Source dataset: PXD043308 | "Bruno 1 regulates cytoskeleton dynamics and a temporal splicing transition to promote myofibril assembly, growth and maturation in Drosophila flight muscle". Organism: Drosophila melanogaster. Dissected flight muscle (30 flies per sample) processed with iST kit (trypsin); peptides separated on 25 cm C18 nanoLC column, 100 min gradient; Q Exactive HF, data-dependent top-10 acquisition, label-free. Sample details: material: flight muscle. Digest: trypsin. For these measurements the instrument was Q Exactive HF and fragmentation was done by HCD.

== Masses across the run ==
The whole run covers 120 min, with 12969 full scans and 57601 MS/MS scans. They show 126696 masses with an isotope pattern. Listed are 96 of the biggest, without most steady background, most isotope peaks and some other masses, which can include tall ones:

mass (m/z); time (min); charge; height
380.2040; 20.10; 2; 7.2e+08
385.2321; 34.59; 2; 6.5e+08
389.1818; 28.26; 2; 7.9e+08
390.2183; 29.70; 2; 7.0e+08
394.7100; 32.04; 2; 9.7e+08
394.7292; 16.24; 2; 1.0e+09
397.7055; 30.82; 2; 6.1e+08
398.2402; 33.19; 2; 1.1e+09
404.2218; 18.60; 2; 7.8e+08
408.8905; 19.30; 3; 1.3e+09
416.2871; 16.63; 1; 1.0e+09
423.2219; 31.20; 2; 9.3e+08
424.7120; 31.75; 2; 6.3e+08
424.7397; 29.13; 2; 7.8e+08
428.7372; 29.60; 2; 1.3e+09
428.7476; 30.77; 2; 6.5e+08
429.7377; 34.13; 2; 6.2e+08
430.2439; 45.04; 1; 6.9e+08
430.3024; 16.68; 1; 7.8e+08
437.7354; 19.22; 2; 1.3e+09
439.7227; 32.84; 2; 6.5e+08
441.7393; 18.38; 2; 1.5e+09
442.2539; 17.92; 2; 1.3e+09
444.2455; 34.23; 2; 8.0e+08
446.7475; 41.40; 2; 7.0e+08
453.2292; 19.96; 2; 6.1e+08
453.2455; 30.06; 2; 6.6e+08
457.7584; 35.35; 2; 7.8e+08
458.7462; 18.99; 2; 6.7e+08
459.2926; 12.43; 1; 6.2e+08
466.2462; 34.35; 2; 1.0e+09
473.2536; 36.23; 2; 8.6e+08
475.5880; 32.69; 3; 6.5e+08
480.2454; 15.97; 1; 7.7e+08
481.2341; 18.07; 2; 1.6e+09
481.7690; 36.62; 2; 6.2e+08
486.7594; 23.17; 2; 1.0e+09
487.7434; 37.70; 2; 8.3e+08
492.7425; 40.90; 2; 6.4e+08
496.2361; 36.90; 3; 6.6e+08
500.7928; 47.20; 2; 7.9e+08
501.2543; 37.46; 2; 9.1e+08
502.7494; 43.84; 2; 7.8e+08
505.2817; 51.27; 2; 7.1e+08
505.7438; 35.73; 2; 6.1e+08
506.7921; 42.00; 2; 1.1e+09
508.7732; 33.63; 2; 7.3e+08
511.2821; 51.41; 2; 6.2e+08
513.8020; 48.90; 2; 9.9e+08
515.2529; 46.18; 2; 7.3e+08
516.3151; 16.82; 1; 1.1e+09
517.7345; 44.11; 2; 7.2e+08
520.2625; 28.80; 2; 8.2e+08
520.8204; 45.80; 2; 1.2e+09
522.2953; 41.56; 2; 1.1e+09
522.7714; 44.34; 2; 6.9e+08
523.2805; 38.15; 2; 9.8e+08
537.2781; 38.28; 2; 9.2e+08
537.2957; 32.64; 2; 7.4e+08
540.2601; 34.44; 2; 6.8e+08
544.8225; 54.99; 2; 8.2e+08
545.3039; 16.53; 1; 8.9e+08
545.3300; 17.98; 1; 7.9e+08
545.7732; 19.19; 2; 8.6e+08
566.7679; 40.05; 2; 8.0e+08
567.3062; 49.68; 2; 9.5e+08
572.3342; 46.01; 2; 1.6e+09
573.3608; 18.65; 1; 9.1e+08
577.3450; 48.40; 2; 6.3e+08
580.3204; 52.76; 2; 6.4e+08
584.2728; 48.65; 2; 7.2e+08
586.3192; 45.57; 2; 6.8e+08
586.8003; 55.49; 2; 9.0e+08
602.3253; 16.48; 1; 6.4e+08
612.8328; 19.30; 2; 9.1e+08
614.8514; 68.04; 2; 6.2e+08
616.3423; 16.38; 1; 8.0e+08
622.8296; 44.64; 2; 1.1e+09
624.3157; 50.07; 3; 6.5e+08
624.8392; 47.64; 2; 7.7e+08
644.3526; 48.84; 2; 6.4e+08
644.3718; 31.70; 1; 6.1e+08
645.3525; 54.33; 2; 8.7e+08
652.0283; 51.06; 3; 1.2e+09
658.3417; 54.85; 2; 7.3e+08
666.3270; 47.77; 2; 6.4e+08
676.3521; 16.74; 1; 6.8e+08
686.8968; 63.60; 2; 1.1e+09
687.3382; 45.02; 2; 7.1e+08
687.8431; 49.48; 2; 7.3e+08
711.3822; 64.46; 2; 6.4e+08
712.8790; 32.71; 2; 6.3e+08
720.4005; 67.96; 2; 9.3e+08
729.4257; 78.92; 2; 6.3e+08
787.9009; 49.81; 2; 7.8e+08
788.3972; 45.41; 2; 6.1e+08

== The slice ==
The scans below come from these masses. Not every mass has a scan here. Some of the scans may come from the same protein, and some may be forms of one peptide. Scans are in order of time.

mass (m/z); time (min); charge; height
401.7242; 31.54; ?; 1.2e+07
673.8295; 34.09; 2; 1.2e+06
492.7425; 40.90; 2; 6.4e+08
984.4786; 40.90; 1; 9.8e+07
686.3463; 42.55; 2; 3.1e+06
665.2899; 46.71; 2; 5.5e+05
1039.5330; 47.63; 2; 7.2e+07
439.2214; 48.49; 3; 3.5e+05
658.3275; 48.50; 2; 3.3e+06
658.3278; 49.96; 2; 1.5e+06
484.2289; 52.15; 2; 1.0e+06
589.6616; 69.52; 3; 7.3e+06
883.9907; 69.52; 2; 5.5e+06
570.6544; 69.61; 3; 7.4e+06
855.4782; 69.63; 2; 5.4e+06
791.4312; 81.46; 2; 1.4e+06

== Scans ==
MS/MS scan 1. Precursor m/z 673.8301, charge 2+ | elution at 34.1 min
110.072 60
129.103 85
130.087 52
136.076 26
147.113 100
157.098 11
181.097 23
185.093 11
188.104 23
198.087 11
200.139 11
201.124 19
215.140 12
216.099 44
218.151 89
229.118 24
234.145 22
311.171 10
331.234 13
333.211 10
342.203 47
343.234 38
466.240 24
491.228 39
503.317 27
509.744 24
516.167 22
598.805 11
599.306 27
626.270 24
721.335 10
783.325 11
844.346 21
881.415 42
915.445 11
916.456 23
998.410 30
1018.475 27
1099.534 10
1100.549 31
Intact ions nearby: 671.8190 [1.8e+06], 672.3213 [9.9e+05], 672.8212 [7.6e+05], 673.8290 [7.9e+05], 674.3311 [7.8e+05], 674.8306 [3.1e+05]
Labelled peaks: 110.072 -> H immonium, 129.103 -> y_1-H2O, 130.087 -> y_1-NH3, 147.113 -> y_1, 188.104 -> a_2, 198.087 -> b_2-H2O, 200.139 -> y_2-H2O, 201.124 -> y_2-NH3, 215.140 -> int. TL, 216.099 -> b_2, 218.151 -> y_2, 311.171 -> b_3-H2O, 331.234 -> y_3, 466.240 -> b_4, 503.317 -> y_5, 509.744 -> y_8^2, 516.167 -> int. HC[Carbamidomethyl]W[Dioxidation], 626.270 -> b_5, 844.346 -> b_6, 881.415 -> y_7, 998.410 -> b_8-H2O, 1018.475 -> y_8
Proposed sequence: NTLHC[Carbamidomethyl]W[Dioxidation]ATIAK
Assignment confidence: highly likely
Source protein: ADP,ATP carrier protein (sesB, Q26365)

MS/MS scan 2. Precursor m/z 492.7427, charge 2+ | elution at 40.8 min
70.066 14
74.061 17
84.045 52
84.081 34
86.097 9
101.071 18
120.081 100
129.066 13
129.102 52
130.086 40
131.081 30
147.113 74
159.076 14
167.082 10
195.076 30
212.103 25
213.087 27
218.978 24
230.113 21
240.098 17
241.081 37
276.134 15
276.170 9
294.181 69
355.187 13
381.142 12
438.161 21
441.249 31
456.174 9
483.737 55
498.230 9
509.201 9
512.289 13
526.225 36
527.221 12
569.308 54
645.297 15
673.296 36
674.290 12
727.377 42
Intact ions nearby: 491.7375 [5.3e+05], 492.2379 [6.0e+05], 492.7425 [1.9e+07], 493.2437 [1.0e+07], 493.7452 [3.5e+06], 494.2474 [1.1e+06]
Labelled peaks: 74.061 -> T immonium, 84.045 -> E-H2O immonium, 84.081 -> K-NH3 immonium, 101.071 -> a_1, 120.081 -> F immonium, 129.066 -> int. GA, 129.102 -> y_1-H2O, 130.086 -> y_1-NH3, 131.081 -> int. GT-CO, 147.113 -> y_1, 159.076 -> int. GT, 230.113 -> a_2, 240.098 -> b_2-H2O, 241.081 -> b_2-NH3, 276.134 -> int. GAF, 276.170 -> y_2-H2O, 294.181 -> y_2, 355.187 -> y_7-H2O^2, 441.249 -> y_3, 456.174 -> b_5-NH3, 483.737 -> p-H2O^2, 512.289 -> y_4, 526.225 -> b_6-H2O, 569.308 -> y_5, 673.296 -> b_7-H2O, 727.377 -> y_7
Proposed sequence: QEGTGAFFK
Assignment confidence: almost certain
Source protein: ADP,ATP carrier protein (sesB, Q26365)

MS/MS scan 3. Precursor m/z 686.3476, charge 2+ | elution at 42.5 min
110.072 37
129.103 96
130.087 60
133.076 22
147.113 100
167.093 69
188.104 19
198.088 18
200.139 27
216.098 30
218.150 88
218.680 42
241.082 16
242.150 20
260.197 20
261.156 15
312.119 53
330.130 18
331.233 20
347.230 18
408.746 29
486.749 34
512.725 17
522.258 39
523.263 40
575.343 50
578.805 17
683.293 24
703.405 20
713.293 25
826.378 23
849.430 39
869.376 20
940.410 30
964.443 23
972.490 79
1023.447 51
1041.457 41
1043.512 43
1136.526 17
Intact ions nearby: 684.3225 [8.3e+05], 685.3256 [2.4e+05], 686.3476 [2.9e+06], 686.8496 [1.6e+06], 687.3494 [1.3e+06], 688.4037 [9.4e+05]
Compared with scan 1, this peptide measures about 25.04 Da heavier. Recurring here: scan 1's b_2, y_1, y_2 and y_3. Moved by the same mass, divided by the ion's charge: scan 1's b_6 to 869.376, y_8 to 1043.512, y_8^2 to 522.258.
Labelled peaks: 110.072 -> H immonium, 129.103 -> y_1-H2O, 130.087 -> y_1-NH3, 147.113 -> y_1, 188.104 -> a_2, 198.088 -> b_2-H2O, 200.139 -> y_2-H2O, 216.098 -> b_2, 218.150 -> y_2, 331.233 -> y_3, 512.725 -> b_8-NH3^2, 522.258 -> y_8^2, 523.263 -> b_4, 578.805 -> y_9^2, 683.293 -> b_5, 849.430 -> y_7, 869.376 -> b_6, 940.410 -> b_7, 1023.447 -> b_8-H2O, 1041.457 -> b_8, 1043.512 -> y_8, 1136.526 -> b_9-H2O
Proposed sequence: NTLH[Carbamidomethyl]C[Carbamidomethyl]WATIAK
Assignment confidence: highly likely
Source protein: ADP,ATP carrier protein (sesB, Q26365)

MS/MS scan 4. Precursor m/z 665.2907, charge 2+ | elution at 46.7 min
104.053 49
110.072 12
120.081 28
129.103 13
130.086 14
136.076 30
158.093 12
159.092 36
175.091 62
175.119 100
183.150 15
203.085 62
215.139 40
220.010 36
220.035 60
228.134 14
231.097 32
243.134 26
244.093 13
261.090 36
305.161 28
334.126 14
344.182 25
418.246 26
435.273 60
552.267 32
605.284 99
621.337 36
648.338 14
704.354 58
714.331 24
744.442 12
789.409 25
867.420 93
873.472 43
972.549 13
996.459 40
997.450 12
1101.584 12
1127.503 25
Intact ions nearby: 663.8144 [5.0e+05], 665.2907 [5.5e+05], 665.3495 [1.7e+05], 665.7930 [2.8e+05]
Labelled peaks: 104.053 -> M immonium, 136.076 -> Y immonium, 158.093 -> y_1-NH3, 175.091 -> a_2, 175.119 -> y_1, 203.085 -> b_2, 261.090 -> int. ME, 334.126 -> b_3, 605.284 -> y_5, 704.354 -> y_6, 867.420 -> y_7, 996.459 -> y_8, 1127.503 -> y_9
Proposed sequence: MAMEYVGNMQR
Assignment confidence: almost certain
Source protein: Mitochondrial import inner membrane translocase subunit Tim22 (Tim22, Q8IN78)

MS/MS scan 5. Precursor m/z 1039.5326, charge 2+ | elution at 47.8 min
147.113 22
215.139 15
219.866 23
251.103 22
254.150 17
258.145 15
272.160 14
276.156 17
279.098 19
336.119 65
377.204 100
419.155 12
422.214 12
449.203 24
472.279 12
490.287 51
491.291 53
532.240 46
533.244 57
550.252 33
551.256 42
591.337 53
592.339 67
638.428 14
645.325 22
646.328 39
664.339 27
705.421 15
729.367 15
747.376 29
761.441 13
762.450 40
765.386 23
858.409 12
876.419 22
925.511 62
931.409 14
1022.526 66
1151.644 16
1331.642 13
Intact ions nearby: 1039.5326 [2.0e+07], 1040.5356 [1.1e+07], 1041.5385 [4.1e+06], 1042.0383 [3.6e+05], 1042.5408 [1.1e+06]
Labelled peaks: -
Proposed sequence: not identified

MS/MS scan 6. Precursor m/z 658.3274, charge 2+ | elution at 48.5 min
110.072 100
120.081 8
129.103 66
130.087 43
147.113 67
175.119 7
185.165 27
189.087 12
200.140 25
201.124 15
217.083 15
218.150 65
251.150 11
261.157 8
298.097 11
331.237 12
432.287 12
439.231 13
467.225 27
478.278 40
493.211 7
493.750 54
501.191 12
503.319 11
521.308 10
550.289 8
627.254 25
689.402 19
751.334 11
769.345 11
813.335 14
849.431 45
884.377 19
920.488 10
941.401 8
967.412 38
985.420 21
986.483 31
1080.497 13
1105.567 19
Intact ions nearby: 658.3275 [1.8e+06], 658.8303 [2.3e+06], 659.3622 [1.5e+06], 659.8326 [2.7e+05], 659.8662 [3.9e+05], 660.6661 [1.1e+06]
Relative to scan 3, this peptide measures about 56.04 Da lighter. Recurring here: scan 3's y_1, y_2, y_3 and y_7. Moved by the same mass: scan 3's b_4 to 467.225, b_5 to 627.254, b_6 to 813.335, b_7 to 884.377, b_8 to 985.420.
Labelled peaks: 110.072 -> H immonium, 129.103 -> y_1-H2O, 130.087 -> y_1-NH3, 147.113 -> y_1, 189.087 -> a_2, 200.140 -> y_2-H2O, 201.124 -> y_2-NH3, 217.083 -> b_2, 218.150 -> y_2, 251.150 -> int. LH, 298.097 -> int. HC[Carbamidomethyl], 331.237 -> y_3, 432.287 -> y_4, 439.231 -> a_4, 467.225 -> b_4, 493.211 -> b_8^2, 493.750 -> y_8^2, 503.319 -> y_5, 550.289 -> y_9^2, 627.254 -> b_5, 689.402 -> y_6, 813.335 -> b_6, 849.431 -> y_7, 884.377 -> b_7, 967.412 -> b_8-H2O, 985.420 -> b_8, 986.483 -> y_8, 1080.497 -> b_9-H2O
Proposed sequence: N[Deamidated]TLHC[Carbamidomethyl]WATIAK
Assignment confidence: almost certain
Source protein: ADP,ATP carrier protein (sesB, Q26365)

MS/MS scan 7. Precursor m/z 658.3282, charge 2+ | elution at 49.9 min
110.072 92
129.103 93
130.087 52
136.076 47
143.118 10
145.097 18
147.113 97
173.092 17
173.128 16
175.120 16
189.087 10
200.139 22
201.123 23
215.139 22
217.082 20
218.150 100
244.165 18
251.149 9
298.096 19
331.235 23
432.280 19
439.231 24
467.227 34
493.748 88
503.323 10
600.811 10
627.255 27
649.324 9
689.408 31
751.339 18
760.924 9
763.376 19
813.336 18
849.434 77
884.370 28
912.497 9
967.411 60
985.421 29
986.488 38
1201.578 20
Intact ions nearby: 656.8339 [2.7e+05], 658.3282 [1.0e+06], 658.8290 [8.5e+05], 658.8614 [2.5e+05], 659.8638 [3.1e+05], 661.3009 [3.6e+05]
The same precursor as scan 6. Recurring here: that scan's y_1, y_2, y_3, y_4, y_5, y_7, y_8 and y_8^2.
Labelled peaks: 110.072 -> H immonium, 129.103 -> y_1-H2O, 130.087 -> y_1-NH3, 145.097 -> int. AT-CO, 147.113 -> y_1, 173.092 -> int. AT, 189.087 -> a_2, 200.139 -> y_2-H2O, 201.123 -> y_2-NH3, 215.139 -> int. TL, 217.082 -> b_2, 218.150 -> y_2, 251.149 -> int. LH, 298.096 -> int. HC[Carbamidomethyl], 331.235 -> y_3, 432.280 -> y_4, 439.231 -> a_4, 467.227 -> b_4, 493.748 -> y_8^2, 503.323 -> y_5, 600.811 -> y_10^2, 627.255 -> b_5, 649.324 -> p-H2O^2, 813.336 -> b_6, 849.434 -> y_7, 884.370 -> b_7, 967.411 -> b_8-H2O, 985.421 -> b_8, 986.488 -> y_8
Proposed sequence: N[Deamidated]TLHC[Carbamidomethyl]WATIAK
Assignment confidence: almost certain
Source protein: ADP,ATP carrier protein (sesB, Q26365)

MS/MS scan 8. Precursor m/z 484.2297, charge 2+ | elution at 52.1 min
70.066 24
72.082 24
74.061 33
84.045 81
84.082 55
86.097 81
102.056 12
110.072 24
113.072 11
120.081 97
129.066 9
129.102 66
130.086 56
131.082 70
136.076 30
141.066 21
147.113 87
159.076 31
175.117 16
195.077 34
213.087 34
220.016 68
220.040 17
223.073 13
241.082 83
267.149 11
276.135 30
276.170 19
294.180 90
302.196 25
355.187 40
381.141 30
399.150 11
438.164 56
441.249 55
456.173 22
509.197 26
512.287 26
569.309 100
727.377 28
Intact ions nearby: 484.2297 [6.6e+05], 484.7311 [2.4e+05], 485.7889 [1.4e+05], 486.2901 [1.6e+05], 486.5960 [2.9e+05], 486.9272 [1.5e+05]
Compared with scan 2, the neutral mass is about 17.03 Da lighter. Recurring here: that scan's y_1, y_2, y_3, y_4, y_5 and y_7.
Labelled peaks: 74.061 -> T immonium, 84.045 -> a_1, 84.082 -> K-NH3 immonium, 102.056 -> E immonium, 120.081 -> F immonium, 129.066 -> int. GA, 129.102 -> y_1-H2O, 130.086 -> y_1-NH3, 131.082 -> int. GT-CO, 141.066 -> int. GT-H2O, 147.113 -> y_1, 159.076 -> int. GT, 213.087 -> a_2, 223.073 -> b_2-H2O, 241.082 -> b_2, 276.135 -> int. GAF, 276.170 -> y_2-H2O, 294.180 -> y_2, 355.187 -> y_7-H2O^2, 381.141 -> b_4-H2O, 399.150 -> b_4, 438.164 -> b_5-H2O, 441.249 -> y_3, 456.173 -> b_5, 509.197 -> b_6-H2O, 512.287 -> y_4, 569.309 -> y_5, 727.377 -> y_7
Proposed sequence: [Gln->pyro-Glu]-QEGTGAFFK
Assignment confidence: almost certain
Source protein: ADP,ATP carrier protein (sesB, Q26365)

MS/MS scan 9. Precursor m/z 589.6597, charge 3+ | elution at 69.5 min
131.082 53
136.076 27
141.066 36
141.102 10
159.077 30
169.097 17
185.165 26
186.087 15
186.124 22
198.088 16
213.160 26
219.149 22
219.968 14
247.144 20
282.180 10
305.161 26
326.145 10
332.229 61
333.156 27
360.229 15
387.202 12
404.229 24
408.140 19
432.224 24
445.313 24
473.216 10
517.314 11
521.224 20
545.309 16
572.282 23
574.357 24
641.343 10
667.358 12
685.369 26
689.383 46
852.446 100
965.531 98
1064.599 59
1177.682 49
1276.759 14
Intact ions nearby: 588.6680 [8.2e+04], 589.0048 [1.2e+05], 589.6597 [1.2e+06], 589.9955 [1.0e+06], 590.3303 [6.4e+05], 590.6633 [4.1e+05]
Labelled peaks: 131.082 -> a_2, 136.076 -> Y immonium, 141.066 -> b_2-H2O, 159.077 -> b_2, 185.165 -> int. VL-CO, 186.087 -> int. GGA, 186.124 -> y_1-H2O, 198.088 -> b_3-H2O, 213.160 -> int. VL, 219.149 -> int. FV-CO, 247.144 -> int. FV, 326.145 -> b_5-H2O, 332.229 -> y_2, 333.156 -> int. GGAF, 360.229 -> int. FVL, 408.140 -> int. YDE, 445.313 -> y_3, 473.216 -> b_6-H2O, 521.224 -> int. LYDE, 572.282 -> b_7-H2O, 574.357 -> y_4, 685.369 -> b_8-H2O, 689.383 -> y_5, 852.446 -> y_6, 965.531 -> y_7, 1064.599 -> y_8, 1177.682 -> y_9, 1276.759 -> y_10
Proposed sequence: GTGGAFVLVLYDEIKK[Carbamidomethyl]
Assignment confidence: about even
Lower-ranked matches: GTGGAFVLVLYDEIK[Carbamidomethyl]K [less likely]
Positional isomers that this scan does not fully resolve.
Source protein: ADP,ATP carrier protein (sesB, Q26365), if the peptide is right

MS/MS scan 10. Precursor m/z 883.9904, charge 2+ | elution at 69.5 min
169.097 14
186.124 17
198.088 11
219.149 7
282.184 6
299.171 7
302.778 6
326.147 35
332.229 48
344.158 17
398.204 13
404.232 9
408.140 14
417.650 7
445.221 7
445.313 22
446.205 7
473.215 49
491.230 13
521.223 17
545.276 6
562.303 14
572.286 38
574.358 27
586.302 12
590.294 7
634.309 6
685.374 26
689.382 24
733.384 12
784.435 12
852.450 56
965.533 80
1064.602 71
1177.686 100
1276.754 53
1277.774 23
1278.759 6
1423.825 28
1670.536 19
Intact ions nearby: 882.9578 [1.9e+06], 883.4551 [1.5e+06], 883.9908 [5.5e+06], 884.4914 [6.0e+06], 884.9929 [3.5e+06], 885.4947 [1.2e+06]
Labelled peaks: 198.088 -> b_3-H2O, 326.147 -> b_5-H2O, 332.229 -> y_2, 344.158 -> b_5, 408.140 -> int. YDE, 445.313 -> y_3, 473.215 -> b_6-H2O, 491.230 -> b_6, 521.223 -> int. LYDE, 562.303 -> a_7, 572.286 -> b_7-H2O, 574.358 -> y_4, 590.294 -> b_7, 685.374 -> b_8-H2O, 689.382 -> y_5, 784.435 -> b_9-H2O, 852.450 -> y_6, 965.533 -> y_7, 1064.602 -> y_8, 1177.686 -> y_9, 1276.754 -> y_10, 1423.825 -> y_11
Proposed sequence: GTGGAFVLVLYDEIK[Carbamidomethyl]K
Assignment confidence: about even
Lower-ranked matches: GTGGAFVLVLYDEIKK[Carbamidomethyl] [less likely]
Positional isomers that this scan does not fully resolve.
Source protein: ADP,ATP carrier protein (sesB, Q26365), if the peptide is right

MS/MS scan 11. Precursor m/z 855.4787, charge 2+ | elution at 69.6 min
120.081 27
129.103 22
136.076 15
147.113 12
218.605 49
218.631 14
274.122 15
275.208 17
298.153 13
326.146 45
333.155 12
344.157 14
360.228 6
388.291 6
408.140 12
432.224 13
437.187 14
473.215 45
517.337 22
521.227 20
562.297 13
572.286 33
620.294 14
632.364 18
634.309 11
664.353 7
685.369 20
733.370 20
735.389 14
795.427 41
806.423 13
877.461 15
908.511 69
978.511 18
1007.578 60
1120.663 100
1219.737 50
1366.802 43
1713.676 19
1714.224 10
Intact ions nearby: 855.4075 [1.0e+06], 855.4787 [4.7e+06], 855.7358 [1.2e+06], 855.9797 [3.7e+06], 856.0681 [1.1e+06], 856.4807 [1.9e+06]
Labelled peaks: 120.081 -> F immonium, 129.103 -> y_1-H2O, 136.076 -> Y immonium, 147.113 -> y_1, 275.208 -> y_2, 326.146 -> b_5-H2O, 333.155 -> int. GGAF, 344.157 -> b_5, 360.228 -> int. FVL, 388.291 -> y_3, 408.140 -> int. YDE, 473.215 -> b_6-H2O, 517.337 -> y_4, 521.227 -> int. LYDE, 572.286 -> b_7-H2O, 632.364 -> y_5, 685.369 -> b_8-H2O, 795.427 -> y_6, 908.511 -> y_7, 1007.578 -> y_8, 1120.663 -> y_9, 1219.737 -> y_10, 1366.802 -> y_11
Proposed sequence: GTGGAFVLVLYDEIKK
Assignment confidence: almost certain
Source protein: ADP,ATP carrier protein (sesB, Q26365)
Probably co-isolated: LC[Carbamidomethyl]YVALDFEQEM[Oxidation]ATAAASTSLEK/3 at m/z 855.40, with 274.122 -> b_2, 437.187 -> b_3, 664.353 -> y_6, 735.389 -> y_7, 806.423 -> y_8, 877.461 -> y_9, 978.511 -> y_10

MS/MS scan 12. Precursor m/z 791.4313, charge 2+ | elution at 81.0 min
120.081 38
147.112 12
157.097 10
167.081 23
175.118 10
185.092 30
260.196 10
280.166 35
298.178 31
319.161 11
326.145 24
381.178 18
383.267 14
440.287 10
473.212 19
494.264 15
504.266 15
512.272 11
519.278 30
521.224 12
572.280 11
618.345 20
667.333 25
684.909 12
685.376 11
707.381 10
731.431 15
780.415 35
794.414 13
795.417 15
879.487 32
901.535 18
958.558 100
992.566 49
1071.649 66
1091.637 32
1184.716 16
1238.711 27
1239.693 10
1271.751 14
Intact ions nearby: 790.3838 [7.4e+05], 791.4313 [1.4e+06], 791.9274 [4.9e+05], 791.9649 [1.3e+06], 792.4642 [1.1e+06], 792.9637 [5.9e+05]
Relative to scan 11, the neutral mass is about 128.09 Da lighter. Shared peaks include that scan's y_1. Shifted by that mass: that scan's y_3 to 260.196 (y_2 here), y_5 to 504.266 (y_4 here), y_6 to 667.333 (y_5 here), y_7 to 780.415 (y_6 here), y_8 to 879.487 (y_7 here).
Labelled peaks: 120.081 -> F immonium, 147.112 -> y_1, 260.196 -> y_2, 326.145 -> b_5-H2O, 473.212 -> b_6-H2O, 504.266 -> y_4, 521.224 -> int. LYDE, 572.280 -> b_7-H2O, 667.333 -> y_5, 685.376 -> b_8-H2O, 780.415 -> y_6, 879.487 -> y_7, 992.566 -> y_8, 1091.637 -> y_9, 1238.711 -> y_10
Proposed sequence: GTGGAFVLVLYDEIK
Assignment confidence: almost certain
Source protein: ADP,ATP carrier protein (sesB, Q26365)
Probably co-isolated: VDPSIIGGLIVSIGDK/2 at m/z 791.96, with 319.161 -> y_3, 512.272 -> b_5, 519.278 -> y_5, 618.345 -> y_6, 731.431 -> y_7, 901.535 -> y_9, 958.558 -> y_10, 1071.649 -> y_11, 1271.751 -> y_13

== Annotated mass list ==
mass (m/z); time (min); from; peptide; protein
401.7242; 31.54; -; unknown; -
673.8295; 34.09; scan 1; NTLHC[Carbamidomethyl]W[Dioxidation]ATIAK; sesB
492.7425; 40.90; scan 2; QEGTGAFFK; sesB
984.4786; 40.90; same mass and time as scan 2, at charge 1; QEGTGAFFK; sesB
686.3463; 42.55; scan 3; NTLH[Carbamidomethyl]C[Carbamidomethyl]WATIAK; sesB
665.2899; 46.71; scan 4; MAMEYVGNMQR; Tim22
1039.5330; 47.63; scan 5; unknown; -
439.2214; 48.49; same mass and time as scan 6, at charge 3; N[Deamidated]TLHC[Carbamidomethyl]WATIAK; sesB
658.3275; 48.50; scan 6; N[Deamidated]TLHC[Carbamidomethyl]WATIAK; sesB
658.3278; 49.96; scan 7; N[Deamidated]TLHC[Carbamidomethyl]WATIAK; sesB
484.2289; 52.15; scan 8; [Gln->pyro-Glu]-QEGTGAFFK; sesB
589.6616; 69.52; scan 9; GTGGAFVLVLYDEIKK[Carbamidomethyl] (only a guess); sesB, if the peptide is right
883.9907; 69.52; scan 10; GTGGAFVLVLYDEIK[Carbamidomethyl]K (only a guess); sesB, if the peptide is right
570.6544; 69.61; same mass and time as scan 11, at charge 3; GTGGAFVLVLYDEIKK; sesB
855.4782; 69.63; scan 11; GTGGAFVLVLYDEIKK; sesB
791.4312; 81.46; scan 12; GTGGAFVLVLYDEIK; sesB

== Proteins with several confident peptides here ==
- Scans 1, 2, 3, 6, 7, 8, 11 and 12: 4 peptides of ADP,ATP carrier protein (sesB, Q26365). These scans cover residues 267-286 and 295-310 of its 312 residues. Scans 9 and 10 may belong here too.